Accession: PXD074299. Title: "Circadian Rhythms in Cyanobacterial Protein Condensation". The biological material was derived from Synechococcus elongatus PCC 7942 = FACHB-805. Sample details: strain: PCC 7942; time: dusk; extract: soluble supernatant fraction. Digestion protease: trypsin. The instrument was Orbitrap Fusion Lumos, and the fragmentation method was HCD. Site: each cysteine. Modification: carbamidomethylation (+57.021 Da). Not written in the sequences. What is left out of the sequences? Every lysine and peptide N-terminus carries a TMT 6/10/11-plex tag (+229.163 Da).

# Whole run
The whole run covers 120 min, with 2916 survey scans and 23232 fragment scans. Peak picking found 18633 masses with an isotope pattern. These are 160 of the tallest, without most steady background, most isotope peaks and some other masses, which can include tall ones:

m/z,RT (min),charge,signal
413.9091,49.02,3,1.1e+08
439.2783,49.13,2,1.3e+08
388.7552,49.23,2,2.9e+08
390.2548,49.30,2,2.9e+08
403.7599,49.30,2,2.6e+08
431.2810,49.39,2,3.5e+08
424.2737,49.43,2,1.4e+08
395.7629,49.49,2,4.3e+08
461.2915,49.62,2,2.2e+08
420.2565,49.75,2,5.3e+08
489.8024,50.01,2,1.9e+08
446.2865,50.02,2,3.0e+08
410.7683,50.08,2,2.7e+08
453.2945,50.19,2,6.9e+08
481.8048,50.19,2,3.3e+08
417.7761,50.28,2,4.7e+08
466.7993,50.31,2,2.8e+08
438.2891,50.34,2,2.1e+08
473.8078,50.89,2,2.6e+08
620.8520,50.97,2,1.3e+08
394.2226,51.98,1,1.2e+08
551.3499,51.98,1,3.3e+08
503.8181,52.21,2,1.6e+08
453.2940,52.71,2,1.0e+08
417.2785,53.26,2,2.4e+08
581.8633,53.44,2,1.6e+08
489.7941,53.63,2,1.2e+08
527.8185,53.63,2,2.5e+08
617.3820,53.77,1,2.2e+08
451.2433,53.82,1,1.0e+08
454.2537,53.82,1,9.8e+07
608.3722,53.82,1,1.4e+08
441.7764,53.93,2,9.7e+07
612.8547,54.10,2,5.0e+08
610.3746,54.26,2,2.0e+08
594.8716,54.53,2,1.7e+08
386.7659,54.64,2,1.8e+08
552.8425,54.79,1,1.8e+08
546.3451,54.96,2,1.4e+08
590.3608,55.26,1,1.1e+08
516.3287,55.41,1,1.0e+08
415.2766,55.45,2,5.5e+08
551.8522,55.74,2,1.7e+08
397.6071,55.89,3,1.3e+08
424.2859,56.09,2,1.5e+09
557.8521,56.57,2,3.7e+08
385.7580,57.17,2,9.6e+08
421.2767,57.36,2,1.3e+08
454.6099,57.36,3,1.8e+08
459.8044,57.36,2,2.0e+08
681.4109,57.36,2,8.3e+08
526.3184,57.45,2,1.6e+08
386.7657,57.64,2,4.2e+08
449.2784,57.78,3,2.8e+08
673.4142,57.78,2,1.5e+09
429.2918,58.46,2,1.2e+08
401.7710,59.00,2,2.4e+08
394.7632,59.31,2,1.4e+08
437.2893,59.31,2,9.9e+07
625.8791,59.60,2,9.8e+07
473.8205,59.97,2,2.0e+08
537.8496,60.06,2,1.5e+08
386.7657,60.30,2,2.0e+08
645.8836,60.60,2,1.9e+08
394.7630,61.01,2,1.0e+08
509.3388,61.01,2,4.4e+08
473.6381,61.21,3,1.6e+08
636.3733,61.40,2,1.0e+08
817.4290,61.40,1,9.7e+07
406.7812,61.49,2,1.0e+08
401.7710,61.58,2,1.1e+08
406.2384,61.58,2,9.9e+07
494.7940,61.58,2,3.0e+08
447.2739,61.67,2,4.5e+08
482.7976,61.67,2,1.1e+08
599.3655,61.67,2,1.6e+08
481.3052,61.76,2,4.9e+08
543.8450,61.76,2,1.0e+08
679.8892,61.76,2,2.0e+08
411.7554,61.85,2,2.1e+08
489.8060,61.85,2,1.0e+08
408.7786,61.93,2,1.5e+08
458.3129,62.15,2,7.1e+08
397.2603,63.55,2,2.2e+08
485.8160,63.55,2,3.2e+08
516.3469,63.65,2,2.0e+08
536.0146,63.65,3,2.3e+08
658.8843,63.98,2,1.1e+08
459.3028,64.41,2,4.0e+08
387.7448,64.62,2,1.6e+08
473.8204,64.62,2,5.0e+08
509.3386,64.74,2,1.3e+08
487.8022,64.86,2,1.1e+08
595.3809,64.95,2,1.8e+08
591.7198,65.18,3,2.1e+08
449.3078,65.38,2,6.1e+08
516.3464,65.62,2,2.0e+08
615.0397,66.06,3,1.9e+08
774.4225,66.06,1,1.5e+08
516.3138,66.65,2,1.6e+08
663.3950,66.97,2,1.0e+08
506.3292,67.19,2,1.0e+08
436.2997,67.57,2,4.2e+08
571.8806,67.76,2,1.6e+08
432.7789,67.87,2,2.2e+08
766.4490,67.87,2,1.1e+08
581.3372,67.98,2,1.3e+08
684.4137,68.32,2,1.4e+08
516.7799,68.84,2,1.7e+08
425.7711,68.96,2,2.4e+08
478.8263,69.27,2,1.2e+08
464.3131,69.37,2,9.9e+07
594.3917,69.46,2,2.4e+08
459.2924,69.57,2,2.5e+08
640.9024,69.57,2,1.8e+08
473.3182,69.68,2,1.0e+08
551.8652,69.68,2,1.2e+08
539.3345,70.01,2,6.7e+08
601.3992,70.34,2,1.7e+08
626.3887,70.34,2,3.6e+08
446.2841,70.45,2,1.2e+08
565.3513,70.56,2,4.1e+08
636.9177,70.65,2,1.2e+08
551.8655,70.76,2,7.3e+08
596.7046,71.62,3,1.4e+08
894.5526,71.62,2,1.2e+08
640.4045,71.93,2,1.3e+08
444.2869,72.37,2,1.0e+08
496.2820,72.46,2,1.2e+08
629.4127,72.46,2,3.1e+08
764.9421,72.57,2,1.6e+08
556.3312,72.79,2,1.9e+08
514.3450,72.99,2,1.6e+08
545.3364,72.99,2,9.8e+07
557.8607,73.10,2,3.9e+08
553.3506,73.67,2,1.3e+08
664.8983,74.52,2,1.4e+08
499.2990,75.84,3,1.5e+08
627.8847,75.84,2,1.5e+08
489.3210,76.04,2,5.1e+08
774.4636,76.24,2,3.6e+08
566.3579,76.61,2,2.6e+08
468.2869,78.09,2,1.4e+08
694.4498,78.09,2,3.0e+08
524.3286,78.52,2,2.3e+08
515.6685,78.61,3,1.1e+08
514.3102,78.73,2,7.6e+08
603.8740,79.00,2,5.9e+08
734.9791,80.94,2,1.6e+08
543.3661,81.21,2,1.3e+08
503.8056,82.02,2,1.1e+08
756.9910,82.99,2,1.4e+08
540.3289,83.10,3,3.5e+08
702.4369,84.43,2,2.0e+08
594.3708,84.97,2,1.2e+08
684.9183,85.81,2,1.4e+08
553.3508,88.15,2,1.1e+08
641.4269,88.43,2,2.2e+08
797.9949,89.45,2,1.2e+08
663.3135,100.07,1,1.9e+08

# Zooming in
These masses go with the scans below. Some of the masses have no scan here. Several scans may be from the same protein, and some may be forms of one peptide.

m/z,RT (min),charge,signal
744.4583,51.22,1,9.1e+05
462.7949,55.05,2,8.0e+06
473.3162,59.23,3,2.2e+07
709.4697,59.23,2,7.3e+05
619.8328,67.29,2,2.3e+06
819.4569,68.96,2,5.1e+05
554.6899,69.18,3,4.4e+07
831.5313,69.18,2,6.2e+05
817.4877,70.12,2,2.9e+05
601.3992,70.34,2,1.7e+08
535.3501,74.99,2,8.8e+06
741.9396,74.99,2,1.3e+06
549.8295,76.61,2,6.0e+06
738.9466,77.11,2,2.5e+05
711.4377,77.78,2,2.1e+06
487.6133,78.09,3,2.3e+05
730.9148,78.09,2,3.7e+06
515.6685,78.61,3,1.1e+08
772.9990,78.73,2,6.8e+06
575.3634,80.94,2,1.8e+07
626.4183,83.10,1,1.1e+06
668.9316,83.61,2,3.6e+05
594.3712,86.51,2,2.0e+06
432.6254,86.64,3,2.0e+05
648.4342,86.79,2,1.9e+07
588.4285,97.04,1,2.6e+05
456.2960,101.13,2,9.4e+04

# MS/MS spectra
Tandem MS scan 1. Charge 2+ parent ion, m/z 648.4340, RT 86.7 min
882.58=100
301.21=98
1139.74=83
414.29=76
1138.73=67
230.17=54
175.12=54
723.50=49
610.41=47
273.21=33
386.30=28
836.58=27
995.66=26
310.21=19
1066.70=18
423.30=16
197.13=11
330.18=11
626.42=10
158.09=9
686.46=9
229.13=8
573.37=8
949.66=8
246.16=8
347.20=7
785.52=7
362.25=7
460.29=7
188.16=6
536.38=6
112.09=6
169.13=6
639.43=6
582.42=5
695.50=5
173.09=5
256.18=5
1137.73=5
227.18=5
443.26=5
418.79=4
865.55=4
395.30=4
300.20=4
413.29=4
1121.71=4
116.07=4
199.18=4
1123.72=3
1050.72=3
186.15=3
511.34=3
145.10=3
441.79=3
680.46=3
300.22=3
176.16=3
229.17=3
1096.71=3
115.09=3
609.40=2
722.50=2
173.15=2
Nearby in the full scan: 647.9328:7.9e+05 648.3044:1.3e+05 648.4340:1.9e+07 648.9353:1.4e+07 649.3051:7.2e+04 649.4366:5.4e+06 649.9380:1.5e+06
Assigned peaks: 112.09 -> Imm-R-NH3; 145.10 -> internal TA-CO; 158.09 -> y1-NH3+; 169.13 -> internal PV-CO; 173.09 -> internal TA; 175.12 -> y1+; 197.13 -> internal PV; 199.18 -> internal IL-CO; 227.18 -> internal IL; 229.13 -> y2-NH3+; 230.17 -> cleaved tag; 246.16 -> y2+; 273.21 -> a1+; 301.21 -> b1+; 310.21 -> internal LPV; 330.18 -> y3-NH3+; 347.20 -> y3+; 386.30 -> a2+; 414.29 -> b2+; 423.30 -> internal LPVI; 441.79 -> y8++; 443.26 -> y4-NH3+; 460.29 -> y4+; 511.34 -> b3+; 536.38 -> internal PVILL; 573.37 -> y5+; 582.42 -> a4+; 610.41 -> b4+; 639.43 -> precursor-H2O++; 686.46 -> y6+; 695.50 -> a5+; 723.50 -> b5+; 785.52 -> y7+; 836.58 -> b6+; 865.55 -> y8-NH3+; 882.58 -> y8+; 949.66 -> b7+; 995.66 -> y9+; 1050.72 -> b8+
Sequences that fit:
  ALPVILLTAR: 99%

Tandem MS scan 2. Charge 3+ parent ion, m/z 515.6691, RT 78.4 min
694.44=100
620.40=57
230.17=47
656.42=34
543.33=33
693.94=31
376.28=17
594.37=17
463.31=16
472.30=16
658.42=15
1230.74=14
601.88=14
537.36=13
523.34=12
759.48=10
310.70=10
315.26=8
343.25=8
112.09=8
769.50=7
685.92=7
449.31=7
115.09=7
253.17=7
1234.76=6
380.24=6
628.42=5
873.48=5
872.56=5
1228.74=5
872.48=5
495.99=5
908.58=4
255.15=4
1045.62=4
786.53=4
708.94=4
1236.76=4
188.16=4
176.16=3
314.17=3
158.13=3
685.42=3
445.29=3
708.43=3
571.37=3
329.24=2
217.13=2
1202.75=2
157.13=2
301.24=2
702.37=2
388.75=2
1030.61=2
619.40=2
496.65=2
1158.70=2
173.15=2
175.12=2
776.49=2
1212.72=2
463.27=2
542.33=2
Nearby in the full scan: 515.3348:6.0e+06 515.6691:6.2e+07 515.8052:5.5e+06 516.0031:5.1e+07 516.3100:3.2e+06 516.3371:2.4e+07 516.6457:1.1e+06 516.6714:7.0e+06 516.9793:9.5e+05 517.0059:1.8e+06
Assigned peaks: 112.09 -> Imm-R-NH3; 230.17 -> cleaved tag; 310.70 -> y3++; 314.17 -> internal EAI; 315.26 -> a1+; 343.25 -> b1+; 376.28 -> y1+; 380.24 -> y4-NH3++; 388.75 -> y4++; 445.29 -> y5++; 463.31 -> b6++; 472.30 -> b2+; 523.34 -> y2+; 537.36 -> y7++; 543.33 -> b3+; 601.88 -> y8++; 620.40 -> y3+; 628.42 -> a4+; 656.42 -> b4+; 759.48 -> y4-NH3+; 769.50 -> b5+; 776.49 -> y4+; 872.56 -> y5-NH3+; 908.58 -> b6-NH3+; 1202.75 -> y8+
Sequences that fit:
  IEAIIRPFK: 99%

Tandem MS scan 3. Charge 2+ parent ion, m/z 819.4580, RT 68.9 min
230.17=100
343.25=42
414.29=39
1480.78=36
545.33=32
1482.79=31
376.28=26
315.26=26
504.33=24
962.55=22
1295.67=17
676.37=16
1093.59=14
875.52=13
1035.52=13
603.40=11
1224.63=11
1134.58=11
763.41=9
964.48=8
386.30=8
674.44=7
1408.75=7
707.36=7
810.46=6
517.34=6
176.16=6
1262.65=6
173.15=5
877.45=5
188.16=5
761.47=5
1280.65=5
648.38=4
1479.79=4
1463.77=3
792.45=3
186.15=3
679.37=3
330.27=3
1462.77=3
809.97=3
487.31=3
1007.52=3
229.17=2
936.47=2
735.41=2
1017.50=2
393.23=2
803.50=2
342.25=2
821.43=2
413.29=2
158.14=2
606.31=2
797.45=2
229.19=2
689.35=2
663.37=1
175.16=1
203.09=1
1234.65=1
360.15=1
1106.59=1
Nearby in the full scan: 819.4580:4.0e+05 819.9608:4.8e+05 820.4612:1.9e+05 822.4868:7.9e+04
Assigned peaks: 203.09 -> internal AM; 230.17 -> cleaved tag; 315.26 -> a1+; 343.25 -> b1+; 376.28 -> y1+; 386.30 -> a2+; 414.29 -> b2+; 487.31 -> y2-NH3+; 504.33 -> y2+; 517.34 -> a3+; 545.33 -> b3+; 603.40 -> y3+; 648.38 -> a4+; 674.44 -> y4+; 676.37 -> b4+; 735.41 -> a5+; 761.47 -> y5+; 763.41 -> b5+; 810.46 -> precursor-H2O++; 875.52 -> y7+; 877.45 -> b7+; 936.47 -> a8+; 962.55 -> y8+; 964.48 -> b8+; 1007.52 -> a9+; 1017.50 -> b9-H2O+; 1035.52 -> b9+; 1093.59 -> y9+; 1106.59 -> a10+; 1134.58 -> b10+; 1224.63 -> y10+; 1234.65 -> a11+; 1262.65 -> b11+; 1295.67 -> y11+
Sequences that fit:
  LAMMSGGSAVQK: 99%

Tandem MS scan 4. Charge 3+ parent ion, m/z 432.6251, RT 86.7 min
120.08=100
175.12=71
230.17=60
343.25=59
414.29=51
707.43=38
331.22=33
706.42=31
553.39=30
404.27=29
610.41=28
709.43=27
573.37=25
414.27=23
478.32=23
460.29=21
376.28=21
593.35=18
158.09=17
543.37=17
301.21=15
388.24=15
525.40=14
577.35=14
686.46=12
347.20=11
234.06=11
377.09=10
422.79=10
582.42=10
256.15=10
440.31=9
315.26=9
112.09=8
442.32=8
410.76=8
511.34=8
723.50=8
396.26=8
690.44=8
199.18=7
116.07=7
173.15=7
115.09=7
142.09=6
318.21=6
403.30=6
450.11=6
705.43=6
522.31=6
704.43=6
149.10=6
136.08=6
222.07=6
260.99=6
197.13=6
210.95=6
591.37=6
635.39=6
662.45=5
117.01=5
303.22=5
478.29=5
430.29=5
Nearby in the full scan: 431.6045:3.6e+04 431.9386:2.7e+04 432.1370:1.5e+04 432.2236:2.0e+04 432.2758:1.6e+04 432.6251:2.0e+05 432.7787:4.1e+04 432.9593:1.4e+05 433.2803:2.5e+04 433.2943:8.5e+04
The same neutral mass as scan 1, at another charge and at about the same time. Shared peaks include that scan's b3+, b4+, b5+, y1+, y3+, y4+, y5+ and y6+.
Assigned peaks: 112.09 -> Imm-R-NH3; 158.09 -> y1-NH3+; 175.12 -> y1+; 230.17 -> cleaved tag; 301.21 -> b1+; 347.20 -> y3+; 414.29 -> b2+; 460.29 -> y4+; 511.34 -> b3+; 573.37 -> y5+; 582.42 -> a4+; 610.41 -> b4+; 686.46 -> y6+; 723.50 -> b5+
Sequences that fit:
  ALPVILLTAR: 99%

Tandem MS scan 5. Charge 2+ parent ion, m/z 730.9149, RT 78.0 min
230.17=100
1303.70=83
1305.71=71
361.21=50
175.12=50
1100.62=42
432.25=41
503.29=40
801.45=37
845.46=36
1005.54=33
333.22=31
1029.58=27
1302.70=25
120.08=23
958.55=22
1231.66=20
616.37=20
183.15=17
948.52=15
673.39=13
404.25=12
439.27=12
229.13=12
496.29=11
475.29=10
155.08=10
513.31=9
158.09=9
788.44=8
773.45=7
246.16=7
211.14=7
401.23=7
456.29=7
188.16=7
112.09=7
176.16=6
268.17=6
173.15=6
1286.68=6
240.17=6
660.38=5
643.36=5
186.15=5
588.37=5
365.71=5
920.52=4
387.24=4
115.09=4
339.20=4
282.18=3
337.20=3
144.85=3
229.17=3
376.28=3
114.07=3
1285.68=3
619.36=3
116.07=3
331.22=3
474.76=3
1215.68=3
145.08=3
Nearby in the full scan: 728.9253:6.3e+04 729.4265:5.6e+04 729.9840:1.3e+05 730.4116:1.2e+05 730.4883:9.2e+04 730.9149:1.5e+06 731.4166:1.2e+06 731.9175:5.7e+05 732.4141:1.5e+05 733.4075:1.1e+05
Assigned peaks: 112.09 -> Imm-R-NH3; 120.08 -> Imm-F; 155.08 -> internal GP; 158.09 -> y1-NH3+; 175.12 -> y1+; 183.15 -> internal PI-CO; 211.14 -> internal PI; 229.13 -> y2-NH3+; 230.17 -> cleaved tag; 246.16 -> y2+; 268.17 -> internal GPI; 282.18 -> internal PIA; 333.22 -> a1+; 339.20 -> internal GPIA; 361.21 -> b1+; 404.25 -> a2+; 432.25 -> b2+; 439.27 -> y4-NH3+; 456.29 -> y4+; 475.29 -> a3+; 496.29 -> y5-NH3+; 503.29 -> b3+; 513.31 -> y5+; 588.37 -> a4+; 616.37 -> b4+; 643.36 -> y6-NH3+; 660.38 -> y6+; 673.39 -> b5+; 773.45 -> a7+; 788.44 -> y8+; 801.45 -> b7+; 845.46 -> y9+; 920.52 -> a8+; 948.52 -> b8+; 958.55 -> y10+; 1005.54 -> b9+; 1029.58 -> y11+; 1100.62 -> y12+; 1215.68 -> b11+
Sequences that fit:
  MAALGGAFGPIAR: 99%

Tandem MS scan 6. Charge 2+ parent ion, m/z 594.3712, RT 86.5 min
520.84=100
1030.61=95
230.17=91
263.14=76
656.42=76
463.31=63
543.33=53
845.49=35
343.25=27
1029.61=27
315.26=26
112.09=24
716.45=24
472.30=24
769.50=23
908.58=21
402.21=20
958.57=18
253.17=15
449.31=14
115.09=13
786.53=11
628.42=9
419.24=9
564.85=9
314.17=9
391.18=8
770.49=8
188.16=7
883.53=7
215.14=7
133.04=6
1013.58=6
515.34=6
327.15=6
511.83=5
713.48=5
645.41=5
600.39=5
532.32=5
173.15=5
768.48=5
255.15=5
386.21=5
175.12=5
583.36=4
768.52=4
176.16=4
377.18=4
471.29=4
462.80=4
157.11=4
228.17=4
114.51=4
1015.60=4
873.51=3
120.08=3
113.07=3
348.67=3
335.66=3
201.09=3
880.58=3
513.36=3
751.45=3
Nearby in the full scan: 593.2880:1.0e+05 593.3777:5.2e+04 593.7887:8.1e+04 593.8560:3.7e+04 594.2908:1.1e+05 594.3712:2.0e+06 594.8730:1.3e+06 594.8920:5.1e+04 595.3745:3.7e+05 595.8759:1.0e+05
Against scan 2, this peptide measures about 357.26 Da lighter. Recurring here: scan 2's b1+, b2+, b3+, b4+, b5+ and b6++. Shifted by that mass: scan 2's y3+ to 263.14 (y2+ here), y4+ to 419.24 (y3+ here), y8+ to 845.49 (y7+ here).
Assigned peaks: 112.09 -> Imm-R-NH3; 120.08 -> Imm-F; 201.09 -> internal EA; 230.17 -> cleaved tag; 263.14 -> y2+; 314.17 -> internal EAI; 315.26 -> a1+; 343.25 -> b1+; 402.21 -> y3-NH3+; 419.24 -> y3+; 463.31 -> b6++; 472.30 -> b2+; 511.83 -> b7++; 515.34 -> a3+; 532.32 -> y4+; 543.33 -> b3+; 628.42 -> a4+; 645.41 -> y5+; 656.42 -> b4+; 716.45 -> y6+; 769.50 -> b5+; 845.49 -> y7+; 908.58 -> b6-NH3+
Sequences that fit:
  IEAIIRPF: 99%

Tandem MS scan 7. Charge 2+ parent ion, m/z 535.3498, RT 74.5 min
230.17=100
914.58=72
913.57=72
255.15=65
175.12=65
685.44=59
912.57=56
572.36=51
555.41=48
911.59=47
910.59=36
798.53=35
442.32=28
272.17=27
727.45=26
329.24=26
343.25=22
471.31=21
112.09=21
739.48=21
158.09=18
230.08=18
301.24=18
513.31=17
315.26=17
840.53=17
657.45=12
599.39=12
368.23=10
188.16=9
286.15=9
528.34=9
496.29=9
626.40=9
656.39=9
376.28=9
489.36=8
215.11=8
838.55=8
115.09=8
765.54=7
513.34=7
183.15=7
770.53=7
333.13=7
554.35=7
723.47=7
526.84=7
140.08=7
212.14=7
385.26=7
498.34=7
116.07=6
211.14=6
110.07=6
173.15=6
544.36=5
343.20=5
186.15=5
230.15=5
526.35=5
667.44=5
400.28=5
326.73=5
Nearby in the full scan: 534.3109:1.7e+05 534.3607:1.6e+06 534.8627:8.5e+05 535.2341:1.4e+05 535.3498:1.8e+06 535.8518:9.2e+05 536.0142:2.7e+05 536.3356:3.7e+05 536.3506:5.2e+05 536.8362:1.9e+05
Assigned peaks: 112.09 -> Imm-R-NH3; 158.09 -> y1-NH3+; 175.12 -> y1+; 230.17 -> cleaved tag; 255.15 -> y2-NH3+; 272.17 -> y2+; 315.26 -> a1+; 343.20 -> internal QTL; 343.25 -> b1+; 368.23 -> y3-NH3+; 385.26 -> y3+; 471.31 -> b2+; 498.34 -> y4+; 526.35 -> precursor-H2O++; 526.84 -> precursor-NH3++; 544.36 -> a3+; 554.35 -> b3-H2O+; 572.36 -> b3+; 599.39 -> y5+; 657.45 -> a4+; 667.44 -> b4-H2O+; 685.44 -> b4+; 727.45 -> y6+; 770.53 -> a5+; 798.53 -> b5+
Sequences that fit:
  LQTLLPR: 99%

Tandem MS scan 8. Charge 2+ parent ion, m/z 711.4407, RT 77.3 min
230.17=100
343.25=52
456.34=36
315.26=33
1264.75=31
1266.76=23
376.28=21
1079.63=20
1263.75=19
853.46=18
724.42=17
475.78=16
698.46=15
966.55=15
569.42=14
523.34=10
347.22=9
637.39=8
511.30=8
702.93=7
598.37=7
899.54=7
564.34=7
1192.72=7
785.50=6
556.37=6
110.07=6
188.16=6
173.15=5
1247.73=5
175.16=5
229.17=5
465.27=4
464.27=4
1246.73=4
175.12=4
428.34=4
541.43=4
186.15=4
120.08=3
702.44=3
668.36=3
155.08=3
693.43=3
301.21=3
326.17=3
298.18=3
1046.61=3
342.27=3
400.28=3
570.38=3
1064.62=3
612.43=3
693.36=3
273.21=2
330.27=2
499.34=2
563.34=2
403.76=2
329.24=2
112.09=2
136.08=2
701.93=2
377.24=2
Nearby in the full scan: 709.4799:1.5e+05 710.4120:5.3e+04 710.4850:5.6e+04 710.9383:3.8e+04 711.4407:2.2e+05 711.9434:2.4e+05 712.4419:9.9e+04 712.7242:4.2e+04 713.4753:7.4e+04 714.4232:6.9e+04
Assigned peaks: 120.08 -> Imm-F; 230.17 -> cleaved tag; 315.26 -> a1+; 343.25 -> b1+; 376.28 -> y1+; 428.34 -> a2+; 456.34 -> b2+; 523.34 -> y2+; 541.43 -> a3+; 569.42 -> b3+; 637.39 -> y3+; 698.46 -> b4+; 702.44 -> precursor-H2O++; 702.93 -> precursor-NH3++; 724.42 -> y4+; 785.50 -> b5+; 853.46 -> y5+; 899.54 -> b6+; 966.55 -> y6+; 1046.61 -> b7+; 1079.63 -> y7+
Sequences that fit:
  ILIESNFK: 99%

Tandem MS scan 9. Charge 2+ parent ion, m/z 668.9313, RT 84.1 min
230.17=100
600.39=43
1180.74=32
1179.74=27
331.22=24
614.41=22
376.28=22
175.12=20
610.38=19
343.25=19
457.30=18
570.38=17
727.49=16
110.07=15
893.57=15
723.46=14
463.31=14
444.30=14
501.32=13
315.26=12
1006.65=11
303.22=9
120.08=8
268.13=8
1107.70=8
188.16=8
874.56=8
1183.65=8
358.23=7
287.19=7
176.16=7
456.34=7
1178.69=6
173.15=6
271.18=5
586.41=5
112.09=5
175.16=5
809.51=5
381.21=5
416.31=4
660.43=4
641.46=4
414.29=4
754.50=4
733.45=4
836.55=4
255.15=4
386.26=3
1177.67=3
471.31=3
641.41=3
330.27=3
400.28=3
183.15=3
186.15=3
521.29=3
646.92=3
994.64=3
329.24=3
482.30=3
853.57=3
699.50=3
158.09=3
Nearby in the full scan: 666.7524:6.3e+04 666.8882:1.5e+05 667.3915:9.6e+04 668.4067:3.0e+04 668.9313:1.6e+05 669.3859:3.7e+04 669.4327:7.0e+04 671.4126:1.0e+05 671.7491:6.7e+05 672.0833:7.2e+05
Assigned peaks: 120.08 -> Imm-F; 230.17 -> cleaved tag; 303.22 -> a1+; 331.22 -> b1+; 376.28 -> y1+; 416.31 -> a2+; 444.30 -> b2+; 463.31 -> y2+; 501.32 -> b3+; 586.41 -> a4+; 610.38 -> y3+; 614.41 -> b4+; 699.50 -> a5+; 723.46 -> y4+; 727.49 -> b5+; 836.55 -> y5+; 874.56 -> b6+; 893.57 -> y6+; 1006.65 -> y7+
Sequences that fit:
  TLGLIFSK: 99%

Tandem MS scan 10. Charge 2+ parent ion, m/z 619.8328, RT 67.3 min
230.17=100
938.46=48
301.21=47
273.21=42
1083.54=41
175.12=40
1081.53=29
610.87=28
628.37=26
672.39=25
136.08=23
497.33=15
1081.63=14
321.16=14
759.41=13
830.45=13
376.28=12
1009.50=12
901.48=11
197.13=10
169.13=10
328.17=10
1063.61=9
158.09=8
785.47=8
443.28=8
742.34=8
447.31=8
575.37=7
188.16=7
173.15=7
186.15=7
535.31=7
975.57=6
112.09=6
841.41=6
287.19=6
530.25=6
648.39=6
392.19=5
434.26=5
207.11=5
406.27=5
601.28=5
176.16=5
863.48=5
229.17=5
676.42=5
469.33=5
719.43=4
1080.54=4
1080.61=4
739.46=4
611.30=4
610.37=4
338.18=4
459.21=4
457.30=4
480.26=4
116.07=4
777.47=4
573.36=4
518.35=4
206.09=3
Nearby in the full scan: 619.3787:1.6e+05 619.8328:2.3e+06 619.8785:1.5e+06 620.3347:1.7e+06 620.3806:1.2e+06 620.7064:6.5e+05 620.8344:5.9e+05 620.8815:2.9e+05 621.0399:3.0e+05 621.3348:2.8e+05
Assigned peaks: 112.09 -> Imm-R-NH3; 136.08 -> Imm-Y; 158.09 -> y1-NH3+; 169.13 -> internal PV-CO; 175.12 -> y1+; 197.13 -> internal PV; 230.17 -> cleaved tag; 273.21 -> a1+; 301.21 -> b1+; 321.16 -> y2-NH3+; 328.17 -> internal PVM; 338.18 -> y2+; 392.19 -> y3-NH3+; 459.21 -> internal PVMM; 469.33 -> a3+; 480.26 -> y4+; 497.33 -> b3+; 530.25 -> internal PVMMA; 601.28 -> internal PVMMAA; 611.30 -> y5+; 628.37 -> b4+; 742.34 -> y6+; 759.41 -> b5+; 830.45 -> b6+; 841.41 -> y7+; 901.48 -> b7+; 938.46 -> y8+
Sequences that fit:
  APVMMAAYR: 99%

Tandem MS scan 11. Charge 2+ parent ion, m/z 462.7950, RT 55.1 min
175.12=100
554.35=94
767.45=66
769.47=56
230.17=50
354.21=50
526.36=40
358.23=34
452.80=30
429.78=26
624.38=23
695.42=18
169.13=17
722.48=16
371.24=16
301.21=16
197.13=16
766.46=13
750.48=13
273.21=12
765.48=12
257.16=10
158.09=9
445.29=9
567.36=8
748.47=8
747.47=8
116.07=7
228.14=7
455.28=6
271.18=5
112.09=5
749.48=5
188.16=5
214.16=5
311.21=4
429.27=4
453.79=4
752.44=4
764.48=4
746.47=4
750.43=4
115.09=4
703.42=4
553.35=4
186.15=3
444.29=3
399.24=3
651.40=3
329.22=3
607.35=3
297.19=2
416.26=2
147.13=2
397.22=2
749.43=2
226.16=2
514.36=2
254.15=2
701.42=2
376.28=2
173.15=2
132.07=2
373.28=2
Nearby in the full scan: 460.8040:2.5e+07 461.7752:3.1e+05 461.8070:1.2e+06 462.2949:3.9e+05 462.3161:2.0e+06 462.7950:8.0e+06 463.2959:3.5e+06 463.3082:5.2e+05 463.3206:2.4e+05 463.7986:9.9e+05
Assigned peaks: 112.09 -> Imm-R-NH3; 158.09 -> y1-NH3+; 169.13 -> internal PV-CO; 175.12 -> y1+; 197.13 -> internal PV; 230.17 -> cleaved tag; 254.15 -> internal GPV; 257.16 -> y2-NH3+; 273.21 -> a1+; 301.21 -> b1+; 354.21 -> y3-NH3+; 358.23 -> b2+; 371.24 -> y3+; 453.79 -> precursor-H2O++; 455.28 -> b3+; 526.36 -> a4+; 554.35 -> b4+; 567.36 -> y5+; 607.35 -> y6-NH3+; 624.38 -> y6+; 651.40 -> b5+
Sequences that fit:
  AGPVPVR: 90%

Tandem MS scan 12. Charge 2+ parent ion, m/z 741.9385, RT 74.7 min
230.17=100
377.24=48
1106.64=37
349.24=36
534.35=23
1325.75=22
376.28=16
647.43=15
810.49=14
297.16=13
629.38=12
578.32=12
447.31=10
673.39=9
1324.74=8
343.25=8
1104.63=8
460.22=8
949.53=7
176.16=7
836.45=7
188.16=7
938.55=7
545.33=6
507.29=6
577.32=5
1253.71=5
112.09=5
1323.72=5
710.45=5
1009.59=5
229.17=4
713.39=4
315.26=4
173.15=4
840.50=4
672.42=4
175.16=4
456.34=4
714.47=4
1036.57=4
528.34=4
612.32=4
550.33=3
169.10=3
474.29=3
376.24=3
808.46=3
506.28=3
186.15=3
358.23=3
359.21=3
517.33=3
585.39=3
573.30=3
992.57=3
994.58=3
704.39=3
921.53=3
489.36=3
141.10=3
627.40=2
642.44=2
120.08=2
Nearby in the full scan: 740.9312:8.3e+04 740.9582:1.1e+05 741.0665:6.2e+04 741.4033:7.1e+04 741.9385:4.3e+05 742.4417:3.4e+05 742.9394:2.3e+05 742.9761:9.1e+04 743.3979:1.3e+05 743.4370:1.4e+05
Assigned peaks: 120.08 -> Imm-F; 141.10 -> internal PA-CO; 169.10 -> internal PA; 230.17 -> cleaved tag; 297.16 -> internal PAQ; 349.24 -> a1+; 376.28 -> y1+; 377.24 -> b1+; 447.31 -> y2+; 460.22 -> internal PAQY; 474.29 -> b2+; 517.33 -> a3+; 534.35 -> y3+; 545.33 -> b3+; 573.30 -> internal PAQYL; 647.43 -> y4+; 673.39 -> b4+; 808.46 -> a5+; 810.49 -> y5+; 836.45 -> b5+; 921.53 -> y6-NH3+; 938.55 -> y6+; 949.53 -> b6+; 992.57 -> y7-NH3+; 1009.59 -> y7+; 1036.57 -> b7+; 1106.64 -> y8+
Sequences that fit:
  FPAQYLSAK: 99%

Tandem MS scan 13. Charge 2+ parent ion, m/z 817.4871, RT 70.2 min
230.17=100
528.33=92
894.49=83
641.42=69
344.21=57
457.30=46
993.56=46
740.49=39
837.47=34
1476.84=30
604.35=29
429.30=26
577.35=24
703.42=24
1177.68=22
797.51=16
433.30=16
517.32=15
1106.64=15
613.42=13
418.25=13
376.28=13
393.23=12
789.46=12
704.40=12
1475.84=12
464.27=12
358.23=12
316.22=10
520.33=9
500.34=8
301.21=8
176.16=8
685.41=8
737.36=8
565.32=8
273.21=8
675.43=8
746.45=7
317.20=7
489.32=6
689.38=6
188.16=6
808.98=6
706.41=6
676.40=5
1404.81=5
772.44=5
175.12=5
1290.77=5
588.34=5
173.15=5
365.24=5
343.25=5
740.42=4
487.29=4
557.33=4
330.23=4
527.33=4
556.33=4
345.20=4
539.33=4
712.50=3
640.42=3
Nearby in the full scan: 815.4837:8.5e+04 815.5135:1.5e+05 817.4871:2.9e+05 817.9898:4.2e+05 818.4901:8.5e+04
Assigned peaks: 230.17 -> cleaved tag; 316.22 -> a1+; 344.21 -> b1+; 376.28 -> y1+; 429.30 -> a2+; 433.30 -> y2+; 457.30 -> b2+; 500.34 -> a3+; 520.33 -> y3+; 528.33 -> b3+; 577.35 -> y4+; 613.42 -> a4+; 641.42 -> b4+; 712.50 -> a5+; 740.42 -> y5+; 740.49 -> b5+; 797.51 -> b6+; 808.98 -> precursor-NH3++; 837.47 -> y6+; 894.49 -> y7+; 993.56 -> y8+; 1106.64 -> y9+; 1177.68 -> y10+; 1290.77 -> y11+
Sequences that fit:
  NIAIVGPYGSGK: 99%

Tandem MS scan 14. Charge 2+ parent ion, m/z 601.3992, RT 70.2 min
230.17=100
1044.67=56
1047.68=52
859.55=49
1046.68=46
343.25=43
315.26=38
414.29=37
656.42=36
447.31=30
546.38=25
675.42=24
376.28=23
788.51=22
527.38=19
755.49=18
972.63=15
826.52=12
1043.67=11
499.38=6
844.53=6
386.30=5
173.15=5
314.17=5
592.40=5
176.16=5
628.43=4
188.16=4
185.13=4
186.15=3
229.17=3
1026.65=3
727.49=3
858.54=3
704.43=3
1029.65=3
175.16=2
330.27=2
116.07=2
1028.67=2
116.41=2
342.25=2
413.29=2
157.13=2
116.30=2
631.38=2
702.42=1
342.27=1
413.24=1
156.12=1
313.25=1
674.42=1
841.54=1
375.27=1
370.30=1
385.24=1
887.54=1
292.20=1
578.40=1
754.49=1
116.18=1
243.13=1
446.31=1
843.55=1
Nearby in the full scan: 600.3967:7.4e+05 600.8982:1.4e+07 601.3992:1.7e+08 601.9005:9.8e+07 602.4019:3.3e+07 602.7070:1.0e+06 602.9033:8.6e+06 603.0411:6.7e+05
Assigned peaks: 157.13 -> internal AL-CO; 185.13 -> internal AL; 230.17 -> cleaved tag; 243.13 -> internal LE; 314.17 -> internal ALE; 315.26 -> a1+; 343.25 -> b1+; 376.28 -> y1+; 386.30 -> a2+; 413.24 -> internal ALEV; 414.29 -> b2+; 447.31 -> y2+; 499.38 -> a3+; 527.38 -> b3+; 546.38 -> y3+; 592.40 -> precursor-H2O++; 628.43 -> a4+; 656.42 -> b4+; 675.42 -> y4+; 727.49 -> a5+; 755.49 -> b5+; 788.51 -> y5+; 826.52 -> b6+; 841.54 -> y6-H2O+; 859.55 -> y6+
Sequences that fit:
  IALEVAK: 99%

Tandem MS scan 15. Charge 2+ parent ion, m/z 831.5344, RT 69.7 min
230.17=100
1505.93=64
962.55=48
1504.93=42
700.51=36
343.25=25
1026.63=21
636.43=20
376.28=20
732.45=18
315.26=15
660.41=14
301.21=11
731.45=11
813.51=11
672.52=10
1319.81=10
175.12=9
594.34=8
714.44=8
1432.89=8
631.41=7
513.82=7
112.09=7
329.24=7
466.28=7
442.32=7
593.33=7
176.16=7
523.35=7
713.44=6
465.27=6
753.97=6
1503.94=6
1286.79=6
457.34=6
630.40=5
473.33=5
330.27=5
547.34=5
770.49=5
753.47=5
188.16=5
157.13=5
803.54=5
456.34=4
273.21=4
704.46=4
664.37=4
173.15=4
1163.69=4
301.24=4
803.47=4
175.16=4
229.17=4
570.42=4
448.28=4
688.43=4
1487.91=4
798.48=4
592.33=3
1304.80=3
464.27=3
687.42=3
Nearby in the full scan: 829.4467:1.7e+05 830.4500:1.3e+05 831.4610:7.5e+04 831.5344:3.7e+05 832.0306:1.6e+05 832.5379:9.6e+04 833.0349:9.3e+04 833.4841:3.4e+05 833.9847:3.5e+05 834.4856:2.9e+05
Assigned peaks: 230.17 -> cleaved tag; 315.26 -> a1+; 343.25 -> b1+; 376.28 -> y1+; 513.82 -> b6++; 523.35 -> y2+; 636.43 -> y3+; 660.41 -> y8++; 672.52 -> a2+; 700.51 -> b2+; 962.55 -> y7+; 1026.63 -> b6+; 1286.79 -> b8+; 1319.81 -> y8+
Sequences that fit:
  IKPGGDIFK: 98%

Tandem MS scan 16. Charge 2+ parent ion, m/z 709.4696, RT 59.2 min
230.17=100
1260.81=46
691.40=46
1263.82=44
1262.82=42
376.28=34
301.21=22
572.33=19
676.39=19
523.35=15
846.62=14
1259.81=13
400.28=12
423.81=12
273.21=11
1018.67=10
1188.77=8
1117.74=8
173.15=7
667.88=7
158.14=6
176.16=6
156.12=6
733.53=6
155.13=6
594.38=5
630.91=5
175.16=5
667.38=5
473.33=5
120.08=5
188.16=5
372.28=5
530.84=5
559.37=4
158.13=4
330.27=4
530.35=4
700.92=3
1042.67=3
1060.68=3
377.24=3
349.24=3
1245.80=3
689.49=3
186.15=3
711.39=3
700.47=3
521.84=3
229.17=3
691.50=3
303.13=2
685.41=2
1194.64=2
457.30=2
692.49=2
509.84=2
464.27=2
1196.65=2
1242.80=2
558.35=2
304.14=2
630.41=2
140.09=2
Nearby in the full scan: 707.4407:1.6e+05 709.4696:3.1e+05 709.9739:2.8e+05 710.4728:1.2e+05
Assigned peaks: 230.17 -> cleaved tag; 273.21 -> a1+; 301.21 -> b1+; 372.28 -> a2+; 376.28 -> y1+; 400.28 -> b2+; 457.30 -> b3+; 509.84 -> y5++; 521.84 -> b6++; 559.37 -> y6++; 572.33 -> b4+; 685.41 -> b5+; 700.47 -> precursor-H2O++; 733.53 -> y2+; 846.62 -> y3+; 1018.67 -> y5+; 1042.67 -> b6+; 1117.74 -> y6+
Sequences that fit:
  AVGDIKK: 99%

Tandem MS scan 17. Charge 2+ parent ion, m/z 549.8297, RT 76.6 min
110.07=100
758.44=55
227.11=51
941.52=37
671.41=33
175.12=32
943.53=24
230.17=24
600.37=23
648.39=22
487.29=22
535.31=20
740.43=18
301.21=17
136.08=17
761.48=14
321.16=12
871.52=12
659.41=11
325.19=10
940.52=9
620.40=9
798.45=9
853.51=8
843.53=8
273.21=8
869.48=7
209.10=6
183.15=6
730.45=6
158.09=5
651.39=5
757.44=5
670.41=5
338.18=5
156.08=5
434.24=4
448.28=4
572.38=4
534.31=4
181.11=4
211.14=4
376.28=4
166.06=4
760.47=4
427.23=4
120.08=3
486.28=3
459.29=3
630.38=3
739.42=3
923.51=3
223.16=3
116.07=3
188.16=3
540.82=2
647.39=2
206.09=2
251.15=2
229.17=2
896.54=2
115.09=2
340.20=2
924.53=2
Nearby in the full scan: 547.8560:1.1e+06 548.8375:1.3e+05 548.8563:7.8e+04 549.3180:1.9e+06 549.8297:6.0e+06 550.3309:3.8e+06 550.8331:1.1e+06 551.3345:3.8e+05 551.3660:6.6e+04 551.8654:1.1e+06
Assigned peaks: 120.08 -> Imm-F; 136.08 -> Imm-Y; 158.09 -> y1-NH3+; 175.12 -> y1+; 230.17 -> cleaved tag; 273.21 -> a1+; 301.21 -> b1+; 321.16 -> y2-NH3+; 338.18 -> y2+; 434.24 -> y3-NH3+; 448.28 -> b2+; 535.31 -> b3+; 540.82 -> precursor-H2O++; 620.40 -> a4+; 630.38 -> b4-H2O+; 648.39 -> b4+; 651.39 -> y5+; 761.48 -> b5+; 798.45 -> y6+; 896.54 -> a6+; 924.53 -> b6+
Sequences that fit:
  AFSILYR: 99%

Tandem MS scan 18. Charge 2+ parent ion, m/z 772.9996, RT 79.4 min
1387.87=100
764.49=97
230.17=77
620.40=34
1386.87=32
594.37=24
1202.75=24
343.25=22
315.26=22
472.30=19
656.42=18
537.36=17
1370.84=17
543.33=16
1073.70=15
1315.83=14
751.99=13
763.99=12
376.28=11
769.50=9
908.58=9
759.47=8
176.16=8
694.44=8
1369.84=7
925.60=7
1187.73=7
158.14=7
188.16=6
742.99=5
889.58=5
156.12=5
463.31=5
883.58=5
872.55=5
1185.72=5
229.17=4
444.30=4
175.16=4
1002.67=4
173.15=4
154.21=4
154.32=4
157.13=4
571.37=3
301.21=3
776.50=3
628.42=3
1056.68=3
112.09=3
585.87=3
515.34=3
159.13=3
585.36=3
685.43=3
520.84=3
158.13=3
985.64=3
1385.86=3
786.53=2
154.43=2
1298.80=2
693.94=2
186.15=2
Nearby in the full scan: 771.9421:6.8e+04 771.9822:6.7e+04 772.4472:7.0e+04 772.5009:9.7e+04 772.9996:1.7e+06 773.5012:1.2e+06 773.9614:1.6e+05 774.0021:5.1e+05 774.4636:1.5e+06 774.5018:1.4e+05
The same neutral mass as scan 2, at another charge. The peaks in common include that scan's b4+, b5+, b6++, y1+, y3+, y4+, y7++ and y8+.
Assigned peaks: 112.09 -> Imm-R-NH3; 230.17 -> cleaved tag; 315.26 -> a1+; 343.25 -> b1+; 376.28 -> y1+; 444.30 -> a2+; 463.31 -> b6++; 472.30 -> b2+; 515.34 -> a3+; 537.36 -> y7++; 543.33 -> b3+; 585.36 -> b8++; 585.87 -> b8++ iso1; 620.40 -> y3+; 628.42 -> a4+; 656.42 -> b4+; 759.47 -> y4-NH3+; 763.99 -> precursor-H2O++; 764.49 -> precursor-NH3++; 769.50 -> b5+; 776.50 -> y4+; 872.55 -> y5-NH3+; 889.58 -> y5+; 908.58 -> b6-NH3+; 925.60 -> b6+; 985.64 -> y6-NH3+; 1002.67 -> y6+; 1056.68 -> y7-NH3+; 1073.70 -> y7+; 1185.72 -> y8-NH3+; 1202.75 -> y8+
Sequences that fit:
  IEAIIRPFK: 99%

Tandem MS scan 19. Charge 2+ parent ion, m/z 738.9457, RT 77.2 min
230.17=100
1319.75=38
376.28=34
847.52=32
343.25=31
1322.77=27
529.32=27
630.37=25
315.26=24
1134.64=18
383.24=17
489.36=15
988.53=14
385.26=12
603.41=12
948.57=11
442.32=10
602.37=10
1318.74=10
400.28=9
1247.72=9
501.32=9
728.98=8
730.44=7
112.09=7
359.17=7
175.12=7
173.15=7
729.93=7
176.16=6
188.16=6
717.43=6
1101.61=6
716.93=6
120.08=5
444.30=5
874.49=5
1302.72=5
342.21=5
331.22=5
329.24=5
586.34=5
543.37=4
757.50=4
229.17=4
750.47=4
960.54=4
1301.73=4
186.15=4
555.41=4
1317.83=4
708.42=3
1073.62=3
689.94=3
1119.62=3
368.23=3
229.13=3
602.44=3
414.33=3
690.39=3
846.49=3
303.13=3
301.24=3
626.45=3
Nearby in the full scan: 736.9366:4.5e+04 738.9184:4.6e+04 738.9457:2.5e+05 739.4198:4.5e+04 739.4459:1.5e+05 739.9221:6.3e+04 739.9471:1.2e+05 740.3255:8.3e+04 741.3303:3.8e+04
Assigned peaks: 120.08 -> Imm-F; 230.17 -> cleaved tag; 315.26 -> a1+; 343.25 -> b1+; 359.17 -> internal PFN; 376.28 -> y1+; 400.28 -> b2+; 489.36 -> y2+; 501.32 -> a3+; 529.32 -> b3+; 602.37 -> a4+; 603.41 -> y3+; 630.37 -> b4+; 729.93 -> precursor-H2O++; 730.44 -> precursor-NH3++; 750.47 -> y4+; 846.49 -> a6+; 847.52 -> y5+; 874.49 -> b6+; 948.57 -> y6+; 960.54 -> a7+; 988.53 -> b7+; 1073.62 -> a8+; 1101.61 -> b8+; 1134.64 -> y8+
Sequences that fit:
  LGETPFNIK: 99%

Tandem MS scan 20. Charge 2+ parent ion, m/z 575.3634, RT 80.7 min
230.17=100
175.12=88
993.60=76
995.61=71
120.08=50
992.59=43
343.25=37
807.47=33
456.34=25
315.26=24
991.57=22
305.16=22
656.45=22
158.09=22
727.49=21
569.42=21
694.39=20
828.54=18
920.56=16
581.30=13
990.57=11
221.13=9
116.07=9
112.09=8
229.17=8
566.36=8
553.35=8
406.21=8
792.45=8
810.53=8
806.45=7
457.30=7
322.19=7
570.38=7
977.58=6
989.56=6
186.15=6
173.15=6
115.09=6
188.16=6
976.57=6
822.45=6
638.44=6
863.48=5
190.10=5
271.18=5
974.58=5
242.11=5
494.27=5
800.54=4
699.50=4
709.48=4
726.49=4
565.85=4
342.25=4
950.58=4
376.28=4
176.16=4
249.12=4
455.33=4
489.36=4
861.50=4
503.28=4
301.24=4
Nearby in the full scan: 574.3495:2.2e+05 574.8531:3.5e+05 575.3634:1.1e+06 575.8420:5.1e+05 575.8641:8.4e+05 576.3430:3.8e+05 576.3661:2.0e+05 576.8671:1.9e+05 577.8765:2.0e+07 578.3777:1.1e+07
Assigned peaks: 112.09 -> Imm-R-NH3; 120.08 -> Imm-F; 158.09 -> y1-NH3+; 175.12 -> y1+; 221.13 -> internal TF-CO; 230.17 -> cleaved tag; 249.12 -> internal TF; 305.16 -> y2-NH3+; 315.26 -> a1+; 322.19 -> y2+; 343.25 -> b1+; 406.21 -> y3-NH3+; 456.34 -> b2+; 494.27 -> y4+; 566.36 -> precursor-H2O++; 569.42 -> b3+; 581.30 -> y5+; 638.44 -> b4-H2O+; 656.45 -> b4+; 694.39 -> y6+; 699.50 -> a5+; 709.48 -> b5-H2O+; 727.49 -> b5+; 800.54 -> a6+; 807.47 -> y7+; 810.53 -> b6-H2O+; 828.54 -> b6+
Sequences that fit:
  LLLSATFR: 99%

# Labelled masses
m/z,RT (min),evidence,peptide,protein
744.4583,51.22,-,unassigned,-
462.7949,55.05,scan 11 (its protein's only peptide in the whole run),AGPVPVR,DUF1257 domain-containing protein (Q31MD9) (rests on one peptide)
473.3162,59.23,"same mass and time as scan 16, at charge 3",AVGDIKK,ispG
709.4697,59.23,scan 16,AVGDIKK,ispG
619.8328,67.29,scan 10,APVMMAAYR,ispG
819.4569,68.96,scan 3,LAMMSGGSAVQK,Acyl-[acyl-carrier-protein]--UDP-N-acetylglucosamine O-acyltransferase (Q31KL8)
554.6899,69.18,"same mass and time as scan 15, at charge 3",IKPGGDIFK,aspS
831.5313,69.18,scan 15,IKPGGDIFK,aspS
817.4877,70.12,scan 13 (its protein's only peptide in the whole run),NIAIVGPYGSGK,Elongation factor EF-G (Q31LF7) (rests on one peptide)
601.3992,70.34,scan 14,IALEVAK,ispG
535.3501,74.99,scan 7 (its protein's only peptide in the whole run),LQTLLPR,Nuclease (Q31L84) (rests on one peptide)
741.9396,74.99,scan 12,FPAQYLSAK,Phycobilisome rod-core linker polypeptide (Q31LK9)
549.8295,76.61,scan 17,AFSILYR,Acyl-[acyl-carrier-protein]--UDP-N-acetylglucosamine O-acyltransferase (Q31KL8)
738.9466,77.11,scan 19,LGETPFNIK,Phycobilisome rod-core linker polypeptide (Q31LK9)
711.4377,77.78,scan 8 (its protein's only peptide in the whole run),ILIESNFK,Membrane-associated protein (Q31ND1) (rests on one peptide)
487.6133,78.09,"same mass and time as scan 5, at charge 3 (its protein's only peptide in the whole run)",MAALGGAFGPIAR,Carotene isomerase (Q31MG6) (rests on one peptide)
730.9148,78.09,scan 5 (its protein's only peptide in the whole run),MAALGGAFGPIAR,Carotene isomerase (Q31MG6) (rests on one peptide)
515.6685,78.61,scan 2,IEAIIRPFK,glnB
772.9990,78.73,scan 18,IEAIIRPFK,glnB
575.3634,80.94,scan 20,LLLSATFR,Phycobilisome rod-core linker polypeptide (Q31LK9)
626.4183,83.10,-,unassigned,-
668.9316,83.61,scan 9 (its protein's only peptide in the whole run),TLGLIFSK,argF (rests on one peptide)
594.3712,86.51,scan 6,IEAIIRPF,glnB
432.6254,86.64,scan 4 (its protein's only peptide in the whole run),ALPVILLTAR,"Two component transcriptional regulator, LuxR family (Q31M29) (rests on one peptide)"
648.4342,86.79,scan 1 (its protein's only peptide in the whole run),ALPVILLTAR,"Two component transcriptional regulator, LuxR family (Q31M29) (rests on one peptide)"
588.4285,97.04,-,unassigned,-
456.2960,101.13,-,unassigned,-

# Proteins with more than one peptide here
- Scans 2, 6 and 18: 2 peptides of Nitrogen regulatory protein P-II (glnB, P0A3F4). These scans cover residues 4-12 of its 112 residues.
- Scans 3 and 17: 2 peptides of Acyl-[acyl-carrier-protein]--UDP-N-acetylglucosamine O-acyltransferase (Synpcc7942_2371, Q31KL8). These scans cover residues 162-173 and 213-219 of its 264 residues.
- Scans 10, 14 and 16: 3 peptides of 4-hydroxy-3-methylbut-2-en-1-yl diphosphate synthase (ferredoxin) (ispG, Q31QC4). These scans cover residues 82-88, 110-116 and 222-230 of its 407 residues.
- Scans 12, 19 and 20: 3 peptides of Phycobilisome rod-core linker polypeptide (Synpcc7942_2030, Q31LK9). These scans cover residues 84-91, 169-177 and 204-212 of its 250 residues.